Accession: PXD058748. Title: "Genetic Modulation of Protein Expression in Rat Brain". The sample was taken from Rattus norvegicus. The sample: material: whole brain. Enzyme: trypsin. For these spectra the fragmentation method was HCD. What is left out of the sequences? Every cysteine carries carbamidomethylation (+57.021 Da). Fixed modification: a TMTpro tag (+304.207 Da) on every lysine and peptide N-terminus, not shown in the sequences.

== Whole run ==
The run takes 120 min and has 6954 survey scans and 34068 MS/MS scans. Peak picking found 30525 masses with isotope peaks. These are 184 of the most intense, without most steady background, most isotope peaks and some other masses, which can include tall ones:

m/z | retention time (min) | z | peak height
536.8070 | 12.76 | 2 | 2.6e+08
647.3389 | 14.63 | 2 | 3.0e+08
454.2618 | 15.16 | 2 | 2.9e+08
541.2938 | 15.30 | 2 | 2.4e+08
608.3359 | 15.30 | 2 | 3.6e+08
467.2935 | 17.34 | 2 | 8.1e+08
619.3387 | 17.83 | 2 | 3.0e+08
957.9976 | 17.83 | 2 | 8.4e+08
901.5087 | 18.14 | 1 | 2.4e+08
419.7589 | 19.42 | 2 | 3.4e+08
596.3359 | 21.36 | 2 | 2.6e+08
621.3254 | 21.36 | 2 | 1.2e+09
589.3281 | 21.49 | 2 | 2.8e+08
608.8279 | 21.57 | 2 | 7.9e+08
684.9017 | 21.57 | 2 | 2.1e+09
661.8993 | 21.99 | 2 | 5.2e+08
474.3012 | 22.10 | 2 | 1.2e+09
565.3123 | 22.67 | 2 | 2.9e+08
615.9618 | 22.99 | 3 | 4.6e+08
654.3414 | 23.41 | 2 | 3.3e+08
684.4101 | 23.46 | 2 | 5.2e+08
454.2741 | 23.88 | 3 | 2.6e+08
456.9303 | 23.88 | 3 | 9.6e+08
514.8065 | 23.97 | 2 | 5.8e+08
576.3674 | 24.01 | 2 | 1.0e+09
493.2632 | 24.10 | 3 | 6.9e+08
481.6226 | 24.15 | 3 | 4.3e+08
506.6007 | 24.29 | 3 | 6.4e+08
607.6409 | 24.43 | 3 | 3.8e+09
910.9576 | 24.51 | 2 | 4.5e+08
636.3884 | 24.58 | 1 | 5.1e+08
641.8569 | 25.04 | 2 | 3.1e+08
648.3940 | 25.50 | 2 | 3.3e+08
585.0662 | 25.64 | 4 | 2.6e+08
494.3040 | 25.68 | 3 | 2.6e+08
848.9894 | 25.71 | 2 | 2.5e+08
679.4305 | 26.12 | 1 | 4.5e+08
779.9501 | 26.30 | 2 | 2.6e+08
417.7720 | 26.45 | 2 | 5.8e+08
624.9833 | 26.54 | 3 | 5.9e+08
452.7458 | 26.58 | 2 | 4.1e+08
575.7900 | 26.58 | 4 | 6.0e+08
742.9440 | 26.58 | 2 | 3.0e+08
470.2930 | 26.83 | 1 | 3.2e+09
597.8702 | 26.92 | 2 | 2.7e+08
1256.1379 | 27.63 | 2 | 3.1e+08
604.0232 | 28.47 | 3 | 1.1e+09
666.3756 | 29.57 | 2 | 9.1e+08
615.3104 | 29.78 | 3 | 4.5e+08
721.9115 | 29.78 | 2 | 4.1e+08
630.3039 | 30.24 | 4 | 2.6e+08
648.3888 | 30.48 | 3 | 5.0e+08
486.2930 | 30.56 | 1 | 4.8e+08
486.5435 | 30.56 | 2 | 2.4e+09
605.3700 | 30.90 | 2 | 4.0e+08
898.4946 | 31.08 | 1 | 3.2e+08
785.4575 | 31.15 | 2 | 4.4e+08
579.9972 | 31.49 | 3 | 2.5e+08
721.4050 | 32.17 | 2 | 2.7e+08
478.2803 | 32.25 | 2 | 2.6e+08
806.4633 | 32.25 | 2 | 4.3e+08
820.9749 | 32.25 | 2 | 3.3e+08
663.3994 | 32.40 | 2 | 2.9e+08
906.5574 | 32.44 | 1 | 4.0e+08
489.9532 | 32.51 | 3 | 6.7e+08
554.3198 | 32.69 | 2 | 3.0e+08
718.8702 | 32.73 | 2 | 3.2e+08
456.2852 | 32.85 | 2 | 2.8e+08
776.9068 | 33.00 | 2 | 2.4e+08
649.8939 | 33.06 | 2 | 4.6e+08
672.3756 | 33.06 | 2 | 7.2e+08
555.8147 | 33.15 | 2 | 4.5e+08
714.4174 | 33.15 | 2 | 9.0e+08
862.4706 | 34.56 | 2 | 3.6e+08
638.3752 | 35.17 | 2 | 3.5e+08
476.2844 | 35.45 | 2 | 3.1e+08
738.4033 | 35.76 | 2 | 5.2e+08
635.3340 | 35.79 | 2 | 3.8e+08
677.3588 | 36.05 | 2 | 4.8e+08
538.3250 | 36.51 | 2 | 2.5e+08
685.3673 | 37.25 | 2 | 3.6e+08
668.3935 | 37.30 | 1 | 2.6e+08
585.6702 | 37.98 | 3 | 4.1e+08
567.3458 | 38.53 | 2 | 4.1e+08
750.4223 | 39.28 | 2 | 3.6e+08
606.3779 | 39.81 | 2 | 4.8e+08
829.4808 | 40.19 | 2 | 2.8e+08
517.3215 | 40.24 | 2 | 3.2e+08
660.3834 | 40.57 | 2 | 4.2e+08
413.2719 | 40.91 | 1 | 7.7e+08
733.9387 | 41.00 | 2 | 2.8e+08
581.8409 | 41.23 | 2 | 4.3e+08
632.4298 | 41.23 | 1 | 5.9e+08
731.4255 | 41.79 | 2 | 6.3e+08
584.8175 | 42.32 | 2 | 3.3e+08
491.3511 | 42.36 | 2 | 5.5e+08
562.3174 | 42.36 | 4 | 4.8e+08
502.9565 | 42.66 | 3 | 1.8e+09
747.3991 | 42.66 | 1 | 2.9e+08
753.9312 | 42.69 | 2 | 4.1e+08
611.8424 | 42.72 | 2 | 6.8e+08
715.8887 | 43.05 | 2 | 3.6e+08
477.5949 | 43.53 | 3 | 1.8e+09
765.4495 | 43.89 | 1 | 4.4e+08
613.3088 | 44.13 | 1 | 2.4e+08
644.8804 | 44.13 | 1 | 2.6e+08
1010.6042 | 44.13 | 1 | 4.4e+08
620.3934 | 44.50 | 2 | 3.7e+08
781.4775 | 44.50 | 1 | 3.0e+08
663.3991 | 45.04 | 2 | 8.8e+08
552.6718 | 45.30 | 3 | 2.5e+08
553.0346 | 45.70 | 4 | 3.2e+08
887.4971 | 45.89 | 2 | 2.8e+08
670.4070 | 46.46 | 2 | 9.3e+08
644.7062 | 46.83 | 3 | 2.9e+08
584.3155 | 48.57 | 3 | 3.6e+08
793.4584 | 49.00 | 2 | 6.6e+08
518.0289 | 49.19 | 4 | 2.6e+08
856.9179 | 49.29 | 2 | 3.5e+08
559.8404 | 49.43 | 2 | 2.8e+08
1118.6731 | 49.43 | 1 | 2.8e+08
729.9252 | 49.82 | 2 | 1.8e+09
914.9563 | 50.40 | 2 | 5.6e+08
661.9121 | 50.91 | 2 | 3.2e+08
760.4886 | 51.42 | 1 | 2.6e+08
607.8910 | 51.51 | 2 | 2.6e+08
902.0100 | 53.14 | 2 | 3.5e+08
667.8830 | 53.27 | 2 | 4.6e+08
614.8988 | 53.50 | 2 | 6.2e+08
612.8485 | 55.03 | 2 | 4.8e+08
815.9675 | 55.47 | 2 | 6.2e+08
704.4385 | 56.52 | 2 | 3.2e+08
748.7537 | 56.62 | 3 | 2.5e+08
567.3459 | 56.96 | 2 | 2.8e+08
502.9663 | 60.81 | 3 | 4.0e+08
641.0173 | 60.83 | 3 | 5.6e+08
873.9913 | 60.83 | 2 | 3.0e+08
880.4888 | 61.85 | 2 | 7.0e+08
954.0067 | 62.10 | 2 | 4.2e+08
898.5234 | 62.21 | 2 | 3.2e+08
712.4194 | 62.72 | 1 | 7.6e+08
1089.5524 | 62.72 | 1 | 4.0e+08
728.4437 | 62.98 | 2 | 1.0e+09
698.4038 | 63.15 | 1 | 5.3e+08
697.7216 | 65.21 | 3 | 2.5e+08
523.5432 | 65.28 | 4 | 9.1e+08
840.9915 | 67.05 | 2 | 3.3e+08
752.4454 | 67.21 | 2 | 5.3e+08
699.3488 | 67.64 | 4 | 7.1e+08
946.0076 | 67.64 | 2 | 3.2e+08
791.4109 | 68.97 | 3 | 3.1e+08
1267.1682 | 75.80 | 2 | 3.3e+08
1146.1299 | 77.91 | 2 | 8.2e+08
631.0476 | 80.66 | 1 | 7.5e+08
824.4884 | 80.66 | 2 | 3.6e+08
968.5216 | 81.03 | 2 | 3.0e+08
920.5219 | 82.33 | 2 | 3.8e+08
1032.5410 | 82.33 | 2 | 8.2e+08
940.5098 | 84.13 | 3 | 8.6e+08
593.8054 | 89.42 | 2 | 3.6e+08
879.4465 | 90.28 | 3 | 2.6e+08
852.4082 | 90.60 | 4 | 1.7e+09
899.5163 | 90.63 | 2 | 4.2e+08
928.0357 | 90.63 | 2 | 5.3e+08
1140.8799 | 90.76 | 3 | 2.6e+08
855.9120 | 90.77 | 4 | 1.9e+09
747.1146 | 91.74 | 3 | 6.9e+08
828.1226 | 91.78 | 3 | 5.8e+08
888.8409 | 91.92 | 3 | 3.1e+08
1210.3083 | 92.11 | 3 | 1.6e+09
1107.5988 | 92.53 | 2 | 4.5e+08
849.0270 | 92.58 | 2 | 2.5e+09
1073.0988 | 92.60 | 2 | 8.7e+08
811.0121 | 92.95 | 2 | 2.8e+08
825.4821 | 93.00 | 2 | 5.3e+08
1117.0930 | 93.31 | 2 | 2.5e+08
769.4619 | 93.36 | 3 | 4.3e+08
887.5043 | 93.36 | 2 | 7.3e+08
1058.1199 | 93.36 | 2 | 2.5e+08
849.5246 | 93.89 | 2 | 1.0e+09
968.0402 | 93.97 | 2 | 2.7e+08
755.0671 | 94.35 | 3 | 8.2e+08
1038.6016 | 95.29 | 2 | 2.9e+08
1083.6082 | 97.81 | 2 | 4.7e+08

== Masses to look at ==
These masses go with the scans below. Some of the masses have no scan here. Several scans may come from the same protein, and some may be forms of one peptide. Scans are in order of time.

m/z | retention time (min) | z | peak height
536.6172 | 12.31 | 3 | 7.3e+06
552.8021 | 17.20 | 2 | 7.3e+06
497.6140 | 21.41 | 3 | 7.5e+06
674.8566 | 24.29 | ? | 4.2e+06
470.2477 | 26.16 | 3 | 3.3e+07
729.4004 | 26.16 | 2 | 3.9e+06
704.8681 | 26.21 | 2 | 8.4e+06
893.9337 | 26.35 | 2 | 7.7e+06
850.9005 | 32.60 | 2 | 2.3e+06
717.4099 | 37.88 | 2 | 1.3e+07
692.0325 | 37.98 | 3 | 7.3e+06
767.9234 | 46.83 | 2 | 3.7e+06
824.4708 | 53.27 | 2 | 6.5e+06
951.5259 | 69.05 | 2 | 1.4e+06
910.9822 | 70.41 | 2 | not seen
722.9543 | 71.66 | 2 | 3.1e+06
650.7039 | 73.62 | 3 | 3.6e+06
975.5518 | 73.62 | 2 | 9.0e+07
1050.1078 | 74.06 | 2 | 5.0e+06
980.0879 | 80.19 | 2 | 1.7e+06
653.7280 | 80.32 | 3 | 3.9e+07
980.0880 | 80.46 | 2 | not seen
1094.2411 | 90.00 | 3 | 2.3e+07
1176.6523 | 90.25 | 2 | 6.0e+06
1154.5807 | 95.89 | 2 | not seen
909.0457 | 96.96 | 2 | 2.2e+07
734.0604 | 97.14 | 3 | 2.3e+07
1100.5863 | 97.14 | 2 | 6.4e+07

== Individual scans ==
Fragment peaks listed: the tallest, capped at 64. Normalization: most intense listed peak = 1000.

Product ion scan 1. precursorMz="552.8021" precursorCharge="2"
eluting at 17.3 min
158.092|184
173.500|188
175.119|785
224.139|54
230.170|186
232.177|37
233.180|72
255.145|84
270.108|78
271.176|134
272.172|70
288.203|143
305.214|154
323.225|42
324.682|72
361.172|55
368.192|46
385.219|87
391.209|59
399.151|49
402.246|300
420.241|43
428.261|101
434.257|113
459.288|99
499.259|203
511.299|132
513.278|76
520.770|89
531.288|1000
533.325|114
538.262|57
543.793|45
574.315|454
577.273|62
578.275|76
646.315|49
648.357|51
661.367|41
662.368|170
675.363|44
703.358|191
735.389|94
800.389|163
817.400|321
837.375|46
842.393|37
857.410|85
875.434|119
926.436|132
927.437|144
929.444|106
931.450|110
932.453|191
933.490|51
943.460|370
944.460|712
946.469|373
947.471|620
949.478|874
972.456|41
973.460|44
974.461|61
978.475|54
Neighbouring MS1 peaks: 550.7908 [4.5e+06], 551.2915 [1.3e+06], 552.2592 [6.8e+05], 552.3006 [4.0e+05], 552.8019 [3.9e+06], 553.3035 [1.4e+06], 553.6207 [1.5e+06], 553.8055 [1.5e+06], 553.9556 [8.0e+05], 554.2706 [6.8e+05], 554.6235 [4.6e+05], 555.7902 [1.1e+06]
Peak assignments:
175.12,y1 +R
288.20,y2 +L
402.25,y3 +N
531.29,y4 +E
646.32,y5 +D
459.29,b2 +PG
574.32,b3 +D
703.36,b4 +E
817.40,b5 +N
158.09,y1-NH3
271.18,y2-NH3
385.22,y3-NH3
513.28,y4-H2O
675.36,a4
543.79,parent-H2O(2+)
305.21,tag ion
Peptide candidates:
* PGDENLR (0.70)

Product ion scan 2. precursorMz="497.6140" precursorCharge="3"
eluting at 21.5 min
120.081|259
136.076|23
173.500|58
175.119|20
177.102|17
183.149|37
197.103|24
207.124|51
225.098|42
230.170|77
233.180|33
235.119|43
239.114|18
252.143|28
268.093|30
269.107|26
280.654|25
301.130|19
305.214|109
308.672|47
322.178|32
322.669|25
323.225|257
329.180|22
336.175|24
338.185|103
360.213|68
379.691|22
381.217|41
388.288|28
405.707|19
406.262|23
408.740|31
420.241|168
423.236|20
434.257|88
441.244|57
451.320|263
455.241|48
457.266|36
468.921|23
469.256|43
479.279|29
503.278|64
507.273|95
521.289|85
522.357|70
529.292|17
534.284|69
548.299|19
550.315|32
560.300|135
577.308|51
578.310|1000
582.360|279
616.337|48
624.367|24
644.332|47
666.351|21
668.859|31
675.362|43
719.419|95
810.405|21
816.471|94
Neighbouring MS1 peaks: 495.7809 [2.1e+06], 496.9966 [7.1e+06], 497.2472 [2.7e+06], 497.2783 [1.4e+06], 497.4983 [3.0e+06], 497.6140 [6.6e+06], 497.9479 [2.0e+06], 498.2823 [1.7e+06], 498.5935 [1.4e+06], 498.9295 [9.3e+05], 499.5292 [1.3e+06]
Peak assignments:
451.32,y1 +K
582.36,y2 +M
719.42,y3 +H
360.21,y3(2+)
816.47,y4 +P
408.74,y4(2+)
457.27,y5(2+) +P
529.29,y7(2+) +SG
434.26,b1 +E
521.29,b2 +S
578.31,b3 +G
675.36,b4 +P
455.24,b6(2+) +PH
503.28,b2-H2O
560.30,b3-H2O
406.26,a1
550.32,a3
207.12,internal-PH-CO
235.12,internal-PH
269.11,internal-HM
305.21,tag ion
Peptide candidates:
* ESGPPHMK (0.99)
From: Double-stranded RNA-binding protein Staufen homolog 2 (Stau2, Q68SB1)

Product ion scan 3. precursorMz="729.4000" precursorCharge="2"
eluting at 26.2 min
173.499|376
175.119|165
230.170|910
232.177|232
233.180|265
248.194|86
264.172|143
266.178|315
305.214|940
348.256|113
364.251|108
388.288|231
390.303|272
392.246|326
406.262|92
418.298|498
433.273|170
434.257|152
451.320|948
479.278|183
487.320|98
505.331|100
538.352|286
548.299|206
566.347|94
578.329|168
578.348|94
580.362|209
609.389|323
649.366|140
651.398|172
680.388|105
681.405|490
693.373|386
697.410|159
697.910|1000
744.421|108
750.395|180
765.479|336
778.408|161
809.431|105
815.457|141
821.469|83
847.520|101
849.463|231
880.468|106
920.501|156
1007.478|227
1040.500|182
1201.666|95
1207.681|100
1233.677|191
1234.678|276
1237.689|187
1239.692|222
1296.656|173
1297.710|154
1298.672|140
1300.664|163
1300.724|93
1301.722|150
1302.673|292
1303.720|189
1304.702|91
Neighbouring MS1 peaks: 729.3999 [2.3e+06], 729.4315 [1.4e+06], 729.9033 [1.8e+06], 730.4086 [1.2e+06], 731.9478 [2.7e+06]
Peak assignments:
451.32,y1 +K
566.35,y2 +D
680.39,y3 +N
809.43,y4 +E
880.47,y5 +A
1040.50,y6 +C
418.30,b1 +I
578.33,b2 +C
649.37,b3 +A
778.41,b4 +E
1007.48,b6 +ND
390.30,a1
305.21,tag ion
Peptide candidates:
* ICAENDK (0.99)
From: E3 ubiquitin-protein ligase CBL (Cbl, A0A8I6G3R2)

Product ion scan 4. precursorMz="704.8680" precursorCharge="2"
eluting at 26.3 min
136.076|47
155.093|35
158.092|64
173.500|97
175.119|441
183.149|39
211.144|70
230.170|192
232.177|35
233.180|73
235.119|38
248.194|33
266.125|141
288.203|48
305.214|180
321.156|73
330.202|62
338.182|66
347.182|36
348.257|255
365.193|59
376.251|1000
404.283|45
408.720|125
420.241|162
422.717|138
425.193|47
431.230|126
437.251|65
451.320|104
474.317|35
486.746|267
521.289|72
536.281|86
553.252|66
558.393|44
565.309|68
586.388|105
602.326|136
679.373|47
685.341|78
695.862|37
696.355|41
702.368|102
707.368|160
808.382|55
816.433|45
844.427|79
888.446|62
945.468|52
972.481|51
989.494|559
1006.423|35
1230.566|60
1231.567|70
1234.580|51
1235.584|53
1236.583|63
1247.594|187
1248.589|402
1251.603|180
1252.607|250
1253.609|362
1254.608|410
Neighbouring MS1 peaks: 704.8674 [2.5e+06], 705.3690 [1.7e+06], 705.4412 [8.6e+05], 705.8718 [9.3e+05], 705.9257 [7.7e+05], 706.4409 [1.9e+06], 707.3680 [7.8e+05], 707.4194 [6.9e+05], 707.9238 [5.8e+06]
Peak assignments:
175.12,y1 +R
338.18,y2 +Y
437.25,y3 +V
565.31,y4 +Q
702.37,y5 +H
888.45,y6 +W
989.49,y7 +T
420.24,b1 +D
521.29,b2 +T
707.37,b3 +W
844.43,b4 +H
422.72,b4(2+)
972.48,b5 +Q
486.75,b5(2+)
536.28,b6(2+) +V
158.09,y1-NH3
321.16,y2-NH3
685.34,y5-NH3
679.37,a3
816.43,a4
695.86,parent-H2O(2+)
696.36,parent-NH3(2+)
365.19,internal-HQV
425.19,internal-TWH
553.25,internal-TWHQ
136.08,immonium Y
305.21,tag ion
Peptide candidates:
* DTWHQVYR (0.99)
From: Dynamin-like GTPase OPA1, mitochondrial (Opa1, Q2TA68)

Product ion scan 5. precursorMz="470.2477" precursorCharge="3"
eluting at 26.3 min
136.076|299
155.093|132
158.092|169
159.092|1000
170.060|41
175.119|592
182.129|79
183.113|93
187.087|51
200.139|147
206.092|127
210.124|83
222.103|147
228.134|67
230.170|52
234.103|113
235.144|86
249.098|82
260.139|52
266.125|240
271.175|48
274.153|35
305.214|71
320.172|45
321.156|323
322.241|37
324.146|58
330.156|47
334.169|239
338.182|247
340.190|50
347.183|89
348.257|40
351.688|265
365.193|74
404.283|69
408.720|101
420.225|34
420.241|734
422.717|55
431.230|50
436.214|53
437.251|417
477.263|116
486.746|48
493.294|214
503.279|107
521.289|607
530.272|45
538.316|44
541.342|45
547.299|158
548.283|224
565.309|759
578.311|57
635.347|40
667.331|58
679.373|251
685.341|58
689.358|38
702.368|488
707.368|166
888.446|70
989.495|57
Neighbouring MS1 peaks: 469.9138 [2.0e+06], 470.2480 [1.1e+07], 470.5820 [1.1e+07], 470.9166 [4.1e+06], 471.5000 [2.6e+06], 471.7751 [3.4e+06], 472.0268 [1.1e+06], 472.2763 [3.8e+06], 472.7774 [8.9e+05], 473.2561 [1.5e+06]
Same neutral mass as scan 4, in a different charge state and at about the same time. The peaks in common include that scan's b5(2+), y1, y2, y3, y4, y5, y6 and y7.
Peak assignments:
175.12,y1 +R
338.18,y2 +Y
437.25,y3 +V
565.31,y4 +Q
702.37,y5 +H
351.69,y5(2+)
888.45,y6 +W
989.50,y7 +T
420.24,b1 +D
521.29,b2 +T
707.37,b3 +W
422.72,b4(2+) +H
486.75,b5(2+) +Q
158.09,y1-NH3
320.17,y2-H2O
321.16,y2-NH3
420.23,y3-NH3
547.30,y4-H2O
548.28,y4-NH3
685.34,y5-NH3
436.21,y6-NH3(2+)
503.28,b2-H2O
689.36,b3-H2O
493.29,a2
679.37,a3
200.14,internal-QV-CO
228.13,internal-QV
266.13,internal-HQ
324.15,internal-WH
365.19,internal-HQV
136.08,immonium Y
159.09,immonium W
305.21,tag ion
Peptide candidates:
* DTWHQVYR (0.99)
From: Dynamin-like GTPase OPA1, mitochondrial (Opa1, Q2TA68)

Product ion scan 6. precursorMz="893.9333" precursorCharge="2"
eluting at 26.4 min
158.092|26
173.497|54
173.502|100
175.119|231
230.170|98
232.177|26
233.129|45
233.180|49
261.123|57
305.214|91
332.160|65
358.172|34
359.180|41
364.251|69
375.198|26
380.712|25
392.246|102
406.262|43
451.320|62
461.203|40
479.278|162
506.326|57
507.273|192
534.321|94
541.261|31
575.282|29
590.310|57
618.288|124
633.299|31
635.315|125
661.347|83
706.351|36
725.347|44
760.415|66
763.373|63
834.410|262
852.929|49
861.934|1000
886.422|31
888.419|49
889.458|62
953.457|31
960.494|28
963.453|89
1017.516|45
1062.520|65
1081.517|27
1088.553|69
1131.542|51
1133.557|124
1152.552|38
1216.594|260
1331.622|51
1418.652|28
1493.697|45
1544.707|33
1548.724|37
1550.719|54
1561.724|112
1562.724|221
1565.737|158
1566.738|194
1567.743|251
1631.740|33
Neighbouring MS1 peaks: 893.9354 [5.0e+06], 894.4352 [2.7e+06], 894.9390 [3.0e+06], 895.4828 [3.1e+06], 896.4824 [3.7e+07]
Peak assignments:
175.12,y1 +R
375.20,y3 +AE
635.32,y5 +PY
706.35,y6 +A
763.37,y7 +G
834.41,y8 +A
963.45,y9 +E
1062.52,y10 +V
1133.56,y11 +A
392.25,b1 +S
507.27,b2 +D
725.35,b4 +M(+15.99)A
953.46,b6 +VE
1081.52,b8 +AG
1152.55,b9 +A
158.09,y1-NH3
358.17,y3-NH3
618.29,y5-NH3
1216.59,y12-CH4SO
1331.62,y13-CH4SO
590.31,b3-CH4SO
661.35,b4-CH4SO
760.42,b5-CH4SO
889.46,b6-CH4SO
960.49,b7-CH4SO
1017.52,b8-CH4SO
1088.55,b9-CH4SO
364.25,a1
479.28,a2
861.93,parent-CH4SO(2+)
332.16,internal-APY
461.20,internal-PYAE
305.21,tag ion
Peptide candidates:
* SDM(+15.99)AVEAGAPYAER (0.99)
From: Immunoglobulin superfamily member 8 (Igsf8, A0A8I6ANQ3)

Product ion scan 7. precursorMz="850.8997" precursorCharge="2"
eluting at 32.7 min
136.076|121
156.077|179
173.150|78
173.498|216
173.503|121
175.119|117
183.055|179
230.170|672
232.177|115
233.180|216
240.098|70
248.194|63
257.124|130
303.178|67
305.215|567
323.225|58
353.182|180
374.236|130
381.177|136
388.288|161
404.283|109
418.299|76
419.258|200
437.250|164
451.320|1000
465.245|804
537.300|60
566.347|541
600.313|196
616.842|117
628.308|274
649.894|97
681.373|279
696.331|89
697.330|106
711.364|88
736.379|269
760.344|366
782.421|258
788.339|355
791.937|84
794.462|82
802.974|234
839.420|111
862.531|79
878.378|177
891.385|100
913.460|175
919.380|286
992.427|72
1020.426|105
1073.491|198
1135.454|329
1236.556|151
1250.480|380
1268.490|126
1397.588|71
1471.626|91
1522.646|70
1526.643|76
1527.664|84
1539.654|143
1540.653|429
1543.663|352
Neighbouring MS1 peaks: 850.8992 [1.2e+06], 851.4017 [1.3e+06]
Peak assignments:
451.32,y1 +K
566.35,y2 +D
681.37,y3 +D
782.42,y4 +T
913.46,y5 +M
1073.49,y6 +C
1236.56,y7 +Y
465.25,b1 +C
628.31,b2 +Y
788.34,b3 +C
919.38,b4 +M
1020.43,b5 +T
1135.45,b6 +D
1250.48,b7 +D
437.25,a1
600.31,a2
760.34,a3
891.39,a4
992.43,a5
136.08,immonium Y
305.22,tag ion
Peptide candidates:
* CYCMTDDK (0.99)
From: Ankyrin 1 (Ank1, A0A8I5ZJ94)

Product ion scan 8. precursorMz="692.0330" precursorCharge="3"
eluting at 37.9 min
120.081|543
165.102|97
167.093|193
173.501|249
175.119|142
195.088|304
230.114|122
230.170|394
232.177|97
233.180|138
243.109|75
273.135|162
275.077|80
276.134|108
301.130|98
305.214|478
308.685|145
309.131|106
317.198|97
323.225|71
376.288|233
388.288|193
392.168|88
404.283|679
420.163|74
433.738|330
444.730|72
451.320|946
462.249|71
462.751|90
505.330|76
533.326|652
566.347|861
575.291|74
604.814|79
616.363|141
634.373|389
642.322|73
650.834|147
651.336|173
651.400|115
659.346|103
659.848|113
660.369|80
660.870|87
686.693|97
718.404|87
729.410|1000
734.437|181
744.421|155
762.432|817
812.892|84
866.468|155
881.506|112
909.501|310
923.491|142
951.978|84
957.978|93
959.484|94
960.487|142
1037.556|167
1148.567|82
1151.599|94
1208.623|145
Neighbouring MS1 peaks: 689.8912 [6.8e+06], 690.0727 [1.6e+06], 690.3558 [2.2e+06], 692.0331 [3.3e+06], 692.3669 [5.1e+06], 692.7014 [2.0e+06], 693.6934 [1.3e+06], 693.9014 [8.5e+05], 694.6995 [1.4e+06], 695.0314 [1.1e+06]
Peak assignments:
451.32,y1 +K
566.35,y2 +D
729.41,y3 +Y
866.47,y4 +H
433.74,y4(2+)
923.49,y5 +G
462.25,y5(2+)
404.28,b1 +V
533.33,b2 +E
634.37,b3 +T
762.43,b4 +Q
909.50,b5 +F
1037.56,b6 +Q
1151.60,b7 +N
1208.62,b8 +G
1148.57,y7-NH3
616.36,b3-H2O
744.42,b4-H2O
376.29,a1
505.33,a2
734.44,a4
881.51,a5
167.09,internal-GH-CO
195.09,internal-GH
230.11,internal-TQ
243.11,internal-QN
273.14,internal-HY-CO
276.13,internal-QF
301.13,internal-HY
309.13,internal-NGH
120.08,immonium F
305.21,tag ion
Peptide candidates:
* VETQFQNGHYDK (0.99)
From: Acetyl-CoA carboxylase 1 (Acaca, P11497)

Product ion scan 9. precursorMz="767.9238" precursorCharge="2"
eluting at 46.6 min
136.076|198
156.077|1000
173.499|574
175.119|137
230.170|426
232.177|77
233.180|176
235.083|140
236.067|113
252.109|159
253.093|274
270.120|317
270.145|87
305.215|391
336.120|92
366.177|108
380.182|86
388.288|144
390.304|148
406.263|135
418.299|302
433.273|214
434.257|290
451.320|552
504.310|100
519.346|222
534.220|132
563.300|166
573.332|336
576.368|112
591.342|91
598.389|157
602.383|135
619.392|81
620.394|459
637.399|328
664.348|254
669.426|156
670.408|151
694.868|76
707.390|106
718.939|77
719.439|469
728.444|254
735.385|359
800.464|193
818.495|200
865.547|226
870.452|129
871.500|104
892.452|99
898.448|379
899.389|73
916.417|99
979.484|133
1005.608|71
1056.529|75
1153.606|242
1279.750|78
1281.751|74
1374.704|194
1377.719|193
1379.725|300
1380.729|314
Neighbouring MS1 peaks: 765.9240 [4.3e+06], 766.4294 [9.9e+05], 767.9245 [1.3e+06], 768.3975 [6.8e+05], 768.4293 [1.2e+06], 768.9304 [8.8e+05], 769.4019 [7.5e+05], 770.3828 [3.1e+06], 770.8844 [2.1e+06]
Peak assignments:
451.32,y1 +K
637.40,y2 +W
800.46,y3 +Y
871.50,y4 +A
434.26,b1 +E
563.30,b2 +E
664.35,b3 +T
735.39,b4 +A
898.45,b5 +Y
619.39,y2-H2O
406.26,a1
707.39,a4
870.45,a5
136.08,immonium Y
305.22,tag ion
Peptide candidates:
* EETAYWK (0.99)
From: Nuclear distribution protein nudE-like 1 (Ndel1, Q78PB6)

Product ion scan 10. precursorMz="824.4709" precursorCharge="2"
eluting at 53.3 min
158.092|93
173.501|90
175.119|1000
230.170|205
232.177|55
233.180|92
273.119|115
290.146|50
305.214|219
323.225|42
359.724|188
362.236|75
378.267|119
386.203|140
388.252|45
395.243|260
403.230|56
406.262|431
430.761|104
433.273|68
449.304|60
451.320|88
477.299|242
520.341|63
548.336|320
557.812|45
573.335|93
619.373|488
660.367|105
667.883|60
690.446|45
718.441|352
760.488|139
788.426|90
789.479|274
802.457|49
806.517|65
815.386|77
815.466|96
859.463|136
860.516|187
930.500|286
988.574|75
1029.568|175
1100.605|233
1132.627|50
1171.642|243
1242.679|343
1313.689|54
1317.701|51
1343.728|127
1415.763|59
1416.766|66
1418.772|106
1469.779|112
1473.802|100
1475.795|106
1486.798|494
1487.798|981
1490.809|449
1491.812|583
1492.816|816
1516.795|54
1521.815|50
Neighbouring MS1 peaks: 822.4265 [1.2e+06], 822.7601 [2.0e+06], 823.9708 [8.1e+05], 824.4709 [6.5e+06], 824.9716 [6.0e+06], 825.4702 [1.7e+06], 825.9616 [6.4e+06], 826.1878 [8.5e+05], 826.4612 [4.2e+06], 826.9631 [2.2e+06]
Peak assignments:
175.12,y1 +R
290.15,y2 +D
403.23,y3 +L
573.34,y5 +GI
660.37,y6 +S
788.43,y7 +Q
859.46,y8 +A
930.50,y9 +A
1029.57,y10 +V
1100.61,y11 +A
1171.64,y12 +A
1242.68,y13 +A
406.26,b1 +T
477.30,b2 +A
548.34,b3 +A
619.37,b4 +A
718.44,b5 +V
789.48,b6 +A
860.52,b7 +A
988.57,b8 +Q
1132.63,b10 +SG
158.09,y1-NH3
273.12,y2-NH3
386.20,y3-NH3
378.27,a1
449.30,a2
520.34,a3
690.45,a5
815.47,parent-H2O(2+)
305.21,tag ion
Peptide candidates:
* TAAAVAAQSGILDR (0.99)
From: Sulfide:quinone oxidoreductase, mitochondrial (Sqor, A0A9K3Y7D1)

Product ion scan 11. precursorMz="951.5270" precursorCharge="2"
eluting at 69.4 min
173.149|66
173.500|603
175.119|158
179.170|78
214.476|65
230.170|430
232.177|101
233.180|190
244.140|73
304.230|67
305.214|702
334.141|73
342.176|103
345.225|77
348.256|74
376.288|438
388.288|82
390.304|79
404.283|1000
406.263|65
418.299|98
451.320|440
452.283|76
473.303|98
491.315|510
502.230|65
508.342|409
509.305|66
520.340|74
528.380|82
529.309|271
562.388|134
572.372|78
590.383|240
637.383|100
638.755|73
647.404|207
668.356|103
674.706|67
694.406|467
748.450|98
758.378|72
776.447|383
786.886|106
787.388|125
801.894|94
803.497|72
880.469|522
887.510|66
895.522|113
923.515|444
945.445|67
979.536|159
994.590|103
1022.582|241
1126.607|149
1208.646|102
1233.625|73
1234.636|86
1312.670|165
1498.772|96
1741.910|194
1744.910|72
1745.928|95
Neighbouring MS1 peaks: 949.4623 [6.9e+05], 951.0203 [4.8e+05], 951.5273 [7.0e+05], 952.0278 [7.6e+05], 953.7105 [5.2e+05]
Peak assignments:
451.32,y1 +K
508.34,y2 +G
637.38,y3 +E
694.41,y4 +G
880.47,y6 +GE
979.54,y7 +V
1126.61,y8 +F
1312.67,y10 +GE
1498.77,y12 +SV
404.28,b1 +V
491.32,b2 +S
590.38,b3 +V
647.40,b4 +G
776.45,b5 +E
923.52,b6 +F
1022.58,b7 +V
1208.65,b9 +GE
473.30,b2-H2O
572.37,b3-H2O
376.29,a1
562.39,a3
748.45,a5
895.52,a6
994.59,a7
334.14,internal-GEF
305.21,tag ion
Peptide candidates:
* VSVGEFVGEGEGK (0.99)
From: a variant or close relative of Double-stranded RNA-binding protein Staufen homolog 2 (Stau2, Q68SB1)

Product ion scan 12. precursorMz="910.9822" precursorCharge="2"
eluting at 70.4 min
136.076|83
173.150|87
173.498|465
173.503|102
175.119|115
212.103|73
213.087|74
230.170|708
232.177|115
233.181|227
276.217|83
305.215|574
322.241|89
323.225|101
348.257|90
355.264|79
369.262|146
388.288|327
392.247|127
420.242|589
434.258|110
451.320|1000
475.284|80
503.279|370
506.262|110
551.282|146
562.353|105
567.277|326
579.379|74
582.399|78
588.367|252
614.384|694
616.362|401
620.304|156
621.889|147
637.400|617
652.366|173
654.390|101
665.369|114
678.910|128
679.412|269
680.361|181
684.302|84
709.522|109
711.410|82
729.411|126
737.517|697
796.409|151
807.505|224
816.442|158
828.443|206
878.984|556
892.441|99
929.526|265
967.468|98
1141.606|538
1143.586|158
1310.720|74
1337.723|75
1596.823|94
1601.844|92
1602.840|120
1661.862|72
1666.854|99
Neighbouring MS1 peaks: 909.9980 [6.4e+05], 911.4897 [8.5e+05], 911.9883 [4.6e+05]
Peak assignments:
451.32,y1 +K
614.38,y2 +Y
729.41,y3 +D
816.44,y4 +S
929.53,y5 +L
1141.61,y7 +PD
420.24,b1 +D
567.28,b2 +M(+15.99)
680.36,b3 +I
892.44,b5 +PD
1337.72,y9-CH4SO
503.28,b2-CH4SO
616.36,b3-CH4SO
828.44,b5-CH4SO
1143.59,b8-CH4SO
392.25,a1
652.37,a3
878.98,parent-CH4SO(2+)
136.08,immonium Y
305.22,tag ion
Peptide candidates:
* DM(+15.99)IPDLSDYK (0.99)
From: Dynamin-like GTPase OPA1, mitochondrial (Opa1, Q2TA68)

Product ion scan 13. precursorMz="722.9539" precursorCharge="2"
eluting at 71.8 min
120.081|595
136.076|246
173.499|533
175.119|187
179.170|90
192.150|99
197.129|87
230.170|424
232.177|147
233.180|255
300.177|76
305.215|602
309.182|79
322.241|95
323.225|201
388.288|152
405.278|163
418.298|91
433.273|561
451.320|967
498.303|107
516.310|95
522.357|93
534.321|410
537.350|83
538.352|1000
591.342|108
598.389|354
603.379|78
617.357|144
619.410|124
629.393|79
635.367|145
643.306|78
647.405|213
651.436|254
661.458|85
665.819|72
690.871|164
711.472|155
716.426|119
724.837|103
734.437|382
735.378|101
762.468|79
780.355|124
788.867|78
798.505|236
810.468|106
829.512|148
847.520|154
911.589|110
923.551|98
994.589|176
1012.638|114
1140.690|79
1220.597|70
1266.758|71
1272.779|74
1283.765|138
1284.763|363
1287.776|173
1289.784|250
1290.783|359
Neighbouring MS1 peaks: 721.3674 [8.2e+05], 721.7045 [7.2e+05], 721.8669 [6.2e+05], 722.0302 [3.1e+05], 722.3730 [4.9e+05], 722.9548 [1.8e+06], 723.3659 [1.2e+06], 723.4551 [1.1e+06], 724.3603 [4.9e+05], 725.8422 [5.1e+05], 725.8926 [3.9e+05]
Peak assignments:
451.32,y1 +K
598.39,y2 +F
711.47,y3 +L
798.51,y4 +S
911.59,y5 +I
1012.64,y6 +T
433.27,b1 +Q
534.32,b2 +T
647.41,b3 +I
734.44,b4 +S
847.52,b5 +L
994.59,b6 +F
498.30,y6-NH3(2+)
516.31,b2-H2O
629.39,b3-H2O
716.43,b4-H2O
829.51,b5-H2O
405.28,a1
619.41,a3
120.08,immonium F
305.22,tag ion
Peptide candidates:
* QTISLFK (0.99)
From: E3 ubiquitin-protein ligase CBL (Cbl, A0A8I6G3R2)

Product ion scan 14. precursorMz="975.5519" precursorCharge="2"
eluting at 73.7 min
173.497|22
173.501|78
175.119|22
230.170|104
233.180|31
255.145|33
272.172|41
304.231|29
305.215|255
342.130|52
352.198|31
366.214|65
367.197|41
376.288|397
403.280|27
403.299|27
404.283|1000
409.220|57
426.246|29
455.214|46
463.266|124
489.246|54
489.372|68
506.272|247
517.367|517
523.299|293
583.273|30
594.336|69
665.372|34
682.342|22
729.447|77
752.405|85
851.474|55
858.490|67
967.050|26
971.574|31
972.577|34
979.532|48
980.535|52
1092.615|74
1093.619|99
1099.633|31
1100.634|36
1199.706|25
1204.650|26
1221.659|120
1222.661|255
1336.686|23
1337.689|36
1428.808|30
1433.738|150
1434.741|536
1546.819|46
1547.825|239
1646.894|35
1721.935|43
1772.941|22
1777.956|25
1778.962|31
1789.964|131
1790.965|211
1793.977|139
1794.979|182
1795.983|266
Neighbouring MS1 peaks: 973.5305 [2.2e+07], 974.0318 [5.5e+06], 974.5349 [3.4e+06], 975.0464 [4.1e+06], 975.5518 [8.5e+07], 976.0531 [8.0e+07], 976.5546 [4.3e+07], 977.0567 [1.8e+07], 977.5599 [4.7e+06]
Peak assignments:
175.12,y1 +R
272.17,y2 +P
426.25,y4 +PG
523.30,y5 +P
594.34,y6 +A
665.37,y7 +A
752.41,y8 +S
851.47,y9 +V
979.53,y10 +Q
1092.62,y11 +L
1221.66,y12 +E
1336.69,y13 +D
1433.74,y14 +P
1546.82,y15 +L
404.28,b1 +V
517.37,b2 +L
729.45,b4 +PD
858.49,b5 +E
971.57,b6 +L
1099.63,b7 +Q
255.15,y2-NH3
409.22,y4-NH3
506.27,y5-NH3
376.29,a1
489.37,a2
342.13,internal-PDE
455.21,internal-LPDE
583.27,internal-PDELQ
682.34,internal-PDELQV
305.22,tag ion
972.58,b6 13C
980.54,y10 13C
1093.62,y11 13C
1100.63,b7 13C
1337.69,y13 13C
Peptide candidates:
* VLPDELQVSAAPPGPR (0.99)
From: Immunoglobulin superfamily member 8 (Igsf8, A0A8I6ANQ3)

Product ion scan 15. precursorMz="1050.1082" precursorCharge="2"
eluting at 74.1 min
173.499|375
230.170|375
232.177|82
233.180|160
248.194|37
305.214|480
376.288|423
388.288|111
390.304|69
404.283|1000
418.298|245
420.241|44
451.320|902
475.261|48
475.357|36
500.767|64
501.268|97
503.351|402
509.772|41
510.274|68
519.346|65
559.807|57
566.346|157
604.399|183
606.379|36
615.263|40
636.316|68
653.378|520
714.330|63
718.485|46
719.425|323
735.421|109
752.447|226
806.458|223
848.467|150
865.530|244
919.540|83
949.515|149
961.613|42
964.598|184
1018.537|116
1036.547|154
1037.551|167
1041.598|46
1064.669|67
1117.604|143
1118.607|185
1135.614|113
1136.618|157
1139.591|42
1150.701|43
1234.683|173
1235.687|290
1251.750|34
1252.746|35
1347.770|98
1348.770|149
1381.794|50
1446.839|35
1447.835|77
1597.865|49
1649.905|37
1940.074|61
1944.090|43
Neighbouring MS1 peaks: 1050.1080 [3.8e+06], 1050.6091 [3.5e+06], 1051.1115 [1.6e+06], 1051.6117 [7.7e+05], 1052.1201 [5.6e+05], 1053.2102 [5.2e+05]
Peak assignments:
451.32,y1 +K
566.35,y2 +D
653.38,y3 +S
752.45,y4 +V
865.53,y5 +L
964.60,y6 +V
1150.70,y8 +SV
1251.75,y9 +T
404.28,b1 +V
503.35,b2 +V
604.40,b3 +T
719.43,b4 +D
848.47,b5 +E
949.52,b6 +T
1036.55,b7 +S
1135.61,b8 +V
1234.68,b9 +V
1347.77,b10 +L
1446.84,b11 +V
735.42,y4-NH3
1018.54,b7-H2O
1117.60,b8-H2O
376.29,a1
475.36,a2
1041.60,parent-NH3(2+)
305.21,tag ion
1037.55,b7 13C
1118.61,b8-H2O 13C
1136.62,b8 13C
1252.75,y9 13C
1348.77,b10 13C
Peptide candidates:
* VVTDETSVVLVSDK (0.99)
From: Ankyrin 1 (Ank1, A0A8I5ZJ94)

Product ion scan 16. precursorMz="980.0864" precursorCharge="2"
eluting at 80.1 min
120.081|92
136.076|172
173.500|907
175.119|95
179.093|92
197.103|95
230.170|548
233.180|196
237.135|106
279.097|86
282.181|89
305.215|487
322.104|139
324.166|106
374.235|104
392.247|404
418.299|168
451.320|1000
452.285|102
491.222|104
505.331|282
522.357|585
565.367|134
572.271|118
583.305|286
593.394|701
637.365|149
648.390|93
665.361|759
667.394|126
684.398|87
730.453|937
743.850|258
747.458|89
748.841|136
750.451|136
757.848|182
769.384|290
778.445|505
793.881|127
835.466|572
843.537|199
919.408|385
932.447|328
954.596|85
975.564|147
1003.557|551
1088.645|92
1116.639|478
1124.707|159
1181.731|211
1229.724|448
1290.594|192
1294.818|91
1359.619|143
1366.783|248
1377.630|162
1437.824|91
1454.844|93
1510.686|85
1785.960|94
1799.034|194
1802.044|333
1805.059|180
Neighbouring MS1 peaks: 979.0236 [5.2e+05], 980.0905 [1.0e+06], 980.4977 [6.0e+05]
Peak assignments:
451.32,y1 +K
522.36,y2 +A
593.39,y3 +A
730.45,y4 +H
843.54,y5 +I
1124.71,y8 +PAL
1181.73,y9 +G
1294.82,y10 +L
1454.84,y11 +C
392.25,b1 +S
505.33,b2 +L
665.36,b3 +C
778.45,b4 +L
835.47,b5 +G
1003.56,b7 +PA
1116.64,b8 +L
1229.72,b9 +I
1366.78,b10 +H
1437.82,b11 +A
637.37,a3
750.45,a4
975.56,a7
1088.65,a8
282.18,internal-PAL
305.22,tag ion
Peptide candidates:
* SLCLGPALIHAAK (0.99)
From: Succinate dehydrogenase cytochrome b560 subunit, mitochondrial (Sdhc, F7FI92)

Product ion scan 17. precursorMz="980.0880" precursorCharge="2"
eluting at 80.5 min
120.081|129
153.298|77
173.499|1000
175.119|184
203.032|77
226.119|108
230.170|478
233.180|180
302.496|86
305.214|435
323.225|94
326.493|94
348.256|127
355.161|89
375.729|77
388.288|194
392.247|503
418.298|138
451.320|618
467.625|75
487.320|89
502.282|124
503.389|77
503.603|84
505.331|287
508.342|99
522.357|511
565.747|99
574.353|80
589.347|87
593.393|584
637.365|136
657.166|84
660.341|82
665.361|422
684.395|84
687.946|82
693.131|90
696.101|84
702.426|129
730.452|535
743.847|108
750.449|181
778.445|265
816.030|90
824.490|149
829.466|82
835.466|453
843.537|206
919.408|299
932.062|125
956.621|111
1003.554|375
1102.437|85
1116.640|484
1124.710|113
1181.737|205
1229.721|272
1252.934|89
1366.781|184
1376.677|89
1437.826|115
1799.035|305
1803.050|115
Same precursor as scan 16 and at about the same time. Recurring here: scan 16's b11, y1, y2, y3, y4, y5, y8 and y9.
Peak assignments:
451.32,y1 +K
522.36,y2 +A
593.39,y3 +A
730.45,y4 +H
843.54,y5 +I
956.62,y6 +L
1124.71,y8 +PA
1181.74,y9 +G
392.25,b1 +S
505.33,b2 +L
665.36,b3 +C
778.45,b4 +L
835.47,b5 +G
1003.55,b7 +PA
1116.64,b8 +L
1229.72,b9 +I
1366.78,b10 +H
1437.83,b11 +A
487.32,b2-H2O
637.37,a3
750.45,a4
226.12,internal-GPA
305.21,tag ion
Peptide candidates:
* SLCLGPALIHAAK (0.99)
From: Succinate dehydrogenase cytochrome b560 subunit, mitochondrial (Sdhc, F7FI92)

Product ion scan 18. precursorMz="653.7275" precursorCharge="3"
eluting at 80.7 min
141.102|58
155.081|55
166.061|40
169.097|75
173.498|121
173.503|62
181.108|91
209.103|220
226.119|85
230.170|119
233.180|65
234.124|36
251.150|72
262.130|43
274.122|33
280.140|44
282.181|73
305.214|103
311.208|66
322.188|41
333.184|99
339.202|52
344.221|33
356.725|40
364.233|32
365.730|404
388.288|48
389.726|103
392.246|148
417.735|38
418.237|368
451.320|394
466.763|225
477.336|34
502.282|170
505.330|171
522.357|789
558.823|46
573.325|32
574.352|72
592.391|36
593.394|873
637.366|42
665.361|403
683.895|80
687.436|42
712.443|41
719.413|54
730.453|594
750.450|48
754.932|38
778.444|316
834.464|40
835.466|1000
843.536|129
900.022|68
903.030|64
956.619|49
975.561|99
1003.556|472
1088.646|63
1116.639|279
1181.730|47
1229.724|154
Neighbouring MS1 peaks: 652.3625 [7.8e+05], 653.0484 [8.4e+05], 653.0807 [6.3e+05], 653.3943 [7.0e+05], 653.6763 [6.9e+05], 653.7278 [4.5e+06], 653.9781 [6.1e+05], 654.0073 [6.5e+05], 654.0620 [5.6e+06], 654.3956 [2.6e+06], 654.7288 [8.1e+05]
The same neutral mass as scan 17, at another charge and at about the same time. The peaks in common include that scan's b9, y1, y2, y3, y4, y5, y6 and y9.
Peak assignments:
451.32,y1 +K
522.36,y2 +A
593.39,y3 +A
730.45,y4 +H
365.73,y4(2+)
843.54,y5 +I
956.62,y6 +L
1181.73,y9 +GPA
392.25,b1 +S
505.33,b2 +L
665.36,b3 +C
778.44,b4 +L
835.47,b5 +G
1003.56,b7 +PA
1116.64,b8 +L
1229.72,b9 +I
683.90,b10(2+) +H
719.41,b11(2+) +A
754.93,b12(2+) +A
712.44,y4-H2O
477.34,a2
637.37,a3
750.45,a4
975.56,a7
1088.65,a8
141.10,internal-PA-CO
155.08,internal-GP
169.10,internal-PA
181.11,internal-HA-CO
209.10,internal-HA
226.12,internal-GPA
251.15,internal-IH
274.12,internal-LC
280.14,internal-HAA
282.18,internal-PAL
322.19,internal-IHA
339.20,internal-LGPA
364.23,internal-LIH
305.21,tag ion
Peptide candidates:
* SLCLGPALIHAAK (0.99)
From: Succinate dehydrogenase cytochrome b560 subunit, mitochondrial (Sdhc, F7FI92)

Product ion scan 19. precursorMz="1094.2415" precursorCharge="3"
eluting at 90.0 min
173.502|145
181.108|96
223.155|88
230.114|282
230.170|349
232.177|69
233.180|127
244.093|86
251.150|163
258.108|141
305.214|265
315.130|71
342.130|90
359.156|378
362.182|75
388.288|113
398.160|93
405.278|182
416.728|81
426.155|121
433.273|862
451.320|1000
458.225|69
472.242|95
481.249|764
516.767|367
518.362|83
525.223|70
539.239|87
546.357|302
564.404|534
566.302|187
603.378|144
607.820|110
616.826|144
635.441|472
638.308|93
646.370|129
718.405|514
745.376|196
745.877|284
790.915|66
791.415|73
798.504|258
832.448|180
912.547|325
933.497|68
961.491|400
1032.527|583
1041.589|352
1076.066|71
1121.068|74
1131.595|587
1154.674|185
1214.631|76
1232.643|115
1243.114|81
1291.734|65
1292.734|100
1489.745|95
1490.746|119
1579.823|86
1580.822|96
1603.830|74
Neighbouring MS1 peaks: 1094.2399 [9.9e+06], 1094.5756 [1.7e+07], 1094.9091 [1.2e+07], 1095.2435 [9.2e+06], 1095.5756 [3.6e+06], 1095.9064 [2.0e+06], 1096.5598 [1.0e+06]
Peak assignments:
451.32,y1 +K
564.40,y2 +L
635.44,y3 +A
798.50,y4 +Y
912.55,y5 +N
1041.59,y6 +E
1154.67,y7 +L
1291.73,y8 +H
646.37,y8(2+)
1579.82,y11 +GCA
433.27,b1 +Q
546.36,b2 +L
603.38,b3 +G
718.41,b4 +D
832.45,b5 +N
961.49,b6 +E
1032.53,b7 +A
1131.60,b8 +V
1232.64,b9 +T
1489.75,b11 +QE
1214.63,b9-H2O
405.28,a1
518.36,a2
933.50,a6
223.16,internal-HL-CO
230.11,internal-TQ
244.09,internal-NE
251.15,internal-HL
258.11,internal-QE
315.13,internal-NEA
359.16,internal-TQE
426.16,internal-GCAH
458.23,internal-VTQE
472.24,internal-TQEI
305.21,tag ion
1292.73,y8 13C
1490.75,b11 13C
1580.82,y11 13C
Peptide candidates:
* QLGDNEAVTQEIVGCAHLENYALK (0.99)
From: Vacuolar protein sorting-associated protein VTA1 homolog (Vta1, A6JP73)

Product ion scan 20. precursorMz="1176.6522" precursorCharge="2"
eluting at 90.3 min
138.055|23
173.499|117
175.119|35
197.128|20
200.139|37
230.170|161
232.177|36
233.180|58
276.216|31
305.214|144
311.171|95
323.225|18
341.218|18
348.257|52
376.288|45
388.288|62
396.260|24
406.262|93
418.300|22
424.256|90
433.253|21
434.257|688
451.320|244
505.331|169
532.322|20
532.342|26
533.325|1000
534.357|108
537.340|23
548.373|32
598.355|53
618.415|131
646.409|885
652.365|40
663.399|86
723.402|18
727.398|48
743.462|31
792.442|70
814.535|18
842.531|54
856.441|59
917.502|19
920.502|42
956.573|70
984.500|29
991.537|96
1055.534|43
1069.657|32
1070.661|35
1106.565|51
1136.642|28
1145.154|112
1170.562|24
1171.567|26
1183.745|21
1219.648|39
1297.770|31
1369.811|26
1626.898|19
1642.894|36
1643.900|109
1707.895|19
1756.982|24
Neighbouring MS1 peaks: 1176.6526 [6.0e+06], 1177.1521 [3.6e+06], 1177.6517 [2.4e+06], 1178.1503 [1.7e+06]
Peak assignments:
451.32,y1 +K
598.36,y2 +M(+15.99)
727.40,y3 +E
856.44,y4 +E
984.50,y5 +Q
1055.53,y6 +A
1170.56,y7 +D
434.26,b1 +E
533.33,b2 +V
646.41,b3 +I
743.46,b4 +P
842.53,b5 +V
956.57,b6 +N
1069.66,b7 +I
1297.77,b9 +LD
534.36,y2-CH4SO
663.40,y3-CH4SO
792.44,y4-CH4SO
920.50,y5-CH4SO
991.54,y6-CH4SO
1106.57,y7-CH4SO
1219.65,y8-CH4SO
1642.89,y12-CH4SO
406.26,a1
505.33,a2
618.42,a3
814.54,a5
197.13,internal-PV
311.17,internal-PVN
341.22,internal-NIL
424.26,internal-IPVN
537.34,internal-PVNIL
652.37,internal-PVNILD
305.21,tag ion
1070.66,b7 13C
1171.57,y7 13C
Peptide candidates:
* EVIPVNILDAQEEM(+15.99)K (0.99)
From: Bifunctional glutamate/proline--tRNA ligase (Eprs1, A0A8I6GJ92)

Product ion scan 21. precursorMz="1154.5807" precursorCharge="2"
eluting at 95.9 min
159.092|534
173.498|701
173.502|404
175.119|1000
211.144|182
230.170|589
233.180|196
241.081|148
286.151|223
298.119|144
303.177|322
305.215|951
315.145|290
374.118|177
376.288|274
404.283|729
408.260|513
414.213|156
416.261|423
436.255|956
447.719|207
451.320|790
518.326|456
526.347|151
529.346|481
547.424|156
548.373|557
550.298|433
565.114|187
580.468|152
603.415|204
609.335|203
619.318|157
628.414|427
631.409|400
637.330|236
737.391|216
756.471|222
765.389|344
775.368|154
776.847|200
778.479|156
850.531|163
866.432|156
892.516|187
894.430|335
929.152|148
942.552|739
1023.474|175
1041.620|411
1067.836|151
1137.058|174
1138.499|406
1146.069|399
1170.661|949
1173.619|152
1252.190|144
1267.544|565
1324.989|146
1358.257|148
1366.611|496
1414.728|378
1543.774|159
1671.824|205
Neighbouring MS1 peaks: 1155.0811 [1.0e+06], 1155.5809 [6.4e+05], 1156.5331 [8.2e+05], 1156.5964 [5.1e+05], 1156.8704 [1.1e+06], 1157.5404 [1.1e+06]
Peak assignments:
175.12,y1 +R
303.18,y3 +GA
416.26,y4 +I
529.35,y5 +I
628.41,y6 +V
756.47,y7 +Q
942.55,y8 +W
1041.62,y9 +V
1170.66,y10 +E
1414.73,y12 +ED
1543.77,y13 +E
1671.82,y14 +Q
436.26,b1 +M
550.30,b2 +N
637.33,b3 +S
765.39,b4 +Q
894.43,b5 +E
1023.47,b6 +E
1138.50,b7 +D
1267.54,b8 +E
1366.61,b9 +V
286.15,y3-NH3
619.32,b3-H2O
408.26,a1
609.34,a3
737.39,a4
866.43,a5
1146.07,parent-NH3(2+)
315.15,internal-WQ
374.12,internal-EED
414.21,internal-VWQ
159.09,immonium W
305.22,tag ion
Peptide candidates:
* MNSQEEDEVWQVIIGAR (0.99)
From: Diablo IAP-binding mitochondrial protein (Diablo, A6J143)

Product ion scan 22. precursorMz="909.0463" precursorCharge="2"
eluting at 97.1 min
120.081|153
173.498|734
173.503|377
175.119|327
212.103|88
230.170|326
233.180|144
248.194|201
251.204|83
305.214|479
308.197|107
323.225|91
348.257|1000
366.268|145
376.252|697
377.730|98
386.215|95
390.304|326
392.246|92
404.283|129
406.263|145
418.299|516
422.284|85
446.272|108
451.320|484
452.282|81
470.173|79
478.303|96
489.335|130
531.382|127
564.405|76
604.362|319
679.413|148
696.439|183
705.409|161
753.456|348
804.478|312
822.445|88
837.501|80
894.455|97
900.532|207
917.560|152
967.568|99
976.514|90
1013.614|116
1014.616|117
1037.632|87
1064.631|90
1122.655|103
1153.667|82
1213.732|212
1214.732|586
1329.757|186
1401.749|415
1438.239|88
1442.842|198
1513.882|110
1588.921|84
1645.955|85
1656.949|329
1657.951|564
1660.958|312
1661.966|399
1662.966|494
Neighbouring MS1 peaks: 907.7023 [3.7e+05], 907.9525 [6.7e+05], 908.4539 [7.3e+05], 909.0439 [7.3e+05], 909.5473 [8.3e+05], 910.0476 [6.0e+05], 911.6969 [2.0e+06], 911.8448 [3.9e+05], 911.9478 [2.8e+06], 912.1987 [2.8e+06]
Peak assignments:
175.12,y1 +R
696.44,y6
753.46,y7 +G
900.53,y8 +F
1013.61,y9 +L
1213.73,y11 +TV
376.25,b1 +A
489.34,b2 +L
604.36,b3 +D
705.41,b4 +T
804.48,b5 +V
917.56,b6 +L
1064.63,b7 +F
679.41,y6-NH3
348.26,a1
308.20,internal-PPL
120.08,immonium F
305.21,tag ion
1014.62,y9 13C
Peptide candidates:
* ALDTVLFGPPLLTR (0.99)
From: Stromal interaction molecule 1 (Stim1, P84903)

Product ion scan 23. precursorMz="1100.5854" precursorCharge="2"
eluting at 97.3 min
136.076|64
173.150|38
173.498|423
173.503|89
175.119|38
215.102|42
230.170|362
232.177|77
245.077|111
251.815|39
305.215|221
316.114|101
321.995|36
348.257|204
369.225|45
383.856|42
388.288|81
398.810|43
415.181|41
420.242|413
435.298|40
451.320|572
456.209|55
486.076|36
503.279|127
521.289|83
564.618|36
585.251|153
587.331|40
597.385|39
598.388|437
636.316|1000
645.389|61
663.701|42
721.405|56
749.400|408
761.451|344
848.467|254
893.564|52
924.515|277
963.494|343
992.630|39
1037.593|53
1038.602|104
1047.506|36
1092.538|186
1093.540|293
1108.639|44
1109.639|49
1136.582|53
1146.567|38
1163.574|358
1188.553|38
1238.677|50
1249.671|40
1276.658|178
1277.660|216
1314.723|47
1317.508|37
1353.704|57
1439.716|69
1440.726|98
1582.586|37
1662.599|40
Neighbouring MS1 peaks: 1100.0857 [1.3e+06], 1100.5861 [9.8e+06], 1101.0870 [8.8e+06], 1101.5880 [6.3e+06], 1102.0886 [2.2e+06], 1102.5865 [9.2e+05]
Peak assignments:
451.32,y1 +K
598.39,y2 +F
761.45,y3 +Y
924.52,y4 +Y
1037.59,y5 +I
1108.64,y6 +A
420.24,b1 +D
521.29,b2 +T
636.32,b3 +D
749.40,b4 +I
848.47,b5 +V
963.49,b6 +D
1092.54,b7 +E
1163.57,b8 +A
1276.66,b9 +I
1439.72,b10 +Y
503.28,b2-H2O
721.41,a4
215.10,internal-VD
245.08,internal-DE
316.11,internal-DEA
415.18,internal-VDEA
136.08,immonium Y
305.22,tag ion
1109.64,y6 13C
1277.66,b9 13C
1440.73,b10 13C
Peptide candidates:
* DTDIVDEAIYYFK (0.99)
From: Actin related protein 2/3 complex, subunit 3 (Arpc3, A0A8I6AL89)

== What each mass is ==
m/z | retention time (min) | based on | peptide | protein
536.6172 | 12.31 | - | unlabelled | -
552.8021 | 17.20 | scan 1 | PGDENLR (uncertain) | -
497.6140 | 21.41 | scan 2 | ESGPPHMK | Stau2
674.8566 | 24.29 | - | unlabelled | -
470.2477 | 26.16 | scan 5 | DTWHQVYR | Opa1
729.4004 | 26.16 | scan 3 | ICAENDK | Cbl
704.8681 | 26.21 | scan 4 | DTWHQVYR | Opa1
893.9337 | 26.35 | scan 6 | SDM(+15.99)AVEAGAPYAER | Igsf8
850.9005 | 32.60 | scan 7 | CYCMTDDK | Ank1
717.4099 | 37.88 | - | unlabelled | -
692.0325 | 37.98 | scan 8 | VETQFQNGHYDK | Acaca
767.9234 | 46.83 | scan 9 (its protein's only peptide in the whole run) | EETAYWK | Ndel1 (rests on one peptide)
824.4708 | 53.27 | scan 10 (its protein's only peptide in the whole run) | TAAAVAAQSGILDR | Sqor (rests on one peptide)
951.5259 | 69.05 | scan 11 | VSVGEFVGEGEGK | a variant or close relative of Stau2
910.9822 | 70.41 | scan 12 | DM(+15.99)IPDLSDYK | Opa1
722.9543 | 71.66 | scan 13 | QTISLFK | Cbl
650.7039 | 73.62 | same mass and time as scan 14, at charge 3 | VLPDELQVSAAPPGPR | Igsf8
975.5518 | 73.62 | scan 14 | VLPDELQVSAAPPGPR | Igsf8
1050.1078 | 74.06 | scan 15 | VVTDETSVVLVSDK | Ank1
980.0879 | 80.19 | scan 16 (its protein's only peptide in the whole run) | SLCLGPALIHAAK | Sdhc (rests on one peptide)
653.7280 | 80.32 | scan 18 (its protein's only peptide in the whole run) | SLCLGPALIHAAK | Sdhc (rests on one peptide)
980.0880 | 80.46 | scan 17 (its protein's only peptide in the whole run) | SLCLGPALIHAAK | Sdhc (rests on one peptide)
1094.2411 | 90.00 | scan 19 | QLGDNEAVTQEIVGCAHLENYALK | Vta1
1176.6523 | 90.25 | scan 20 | EVIPVNILDAQEEM(+15.99)K | Eprs1
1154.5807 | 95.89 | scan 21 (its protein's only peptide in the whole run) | MNSQEEDEVWQVIIGAR | Diablo (rests on one peptide)
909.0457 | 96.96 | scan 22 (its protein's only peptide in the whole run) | ALDTVLFGPPLLTR | Stim1 (rests on one peptide)
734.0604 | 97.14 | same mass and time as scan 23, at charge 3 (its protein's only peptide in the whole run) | DTDIVDEAIYYFK | Arpc3 (rests on one peptide)
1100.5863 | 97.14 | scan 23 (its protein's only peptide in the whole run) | DTDIVDEAIYYFK | Arpc3 (rests on one peptide)

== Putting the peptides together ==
- Scans 2 and 11: 2 peptides of Double-stranded RNA-binding protein Staufen homolog 2 (Stau2, Q68SB1) or of its close relatives.
- Scans 3 and 13: 2 peptides of E3 ubiquitin-protein ligase CBL (Cbl, A0A8I6G3R2). These scans cover residues 127-133 and 382-388 of its 914 residues.
- Scans 4, 5 and 12: 2 peptides of Dynamin-like GTPase OPA1, mitochondrial (Opa1, Q2TA68). These scans cover residues 124-133 and 835-842 of its 960 residues.
- Scans 6 and 14: 2 peptides of Immunoglobulin superfamily member 8 (Igsf8, A0A8I6ANQ3). These scans cover residues 196-211 and 272-285 of its 661 residues.
- Scans 7 and 15: 2 peptides of Ankyrin 1 (Ank1, A0A8I5ZJ94). These scans cover residues 821-834 and 1299-1306 of its 1908 residues.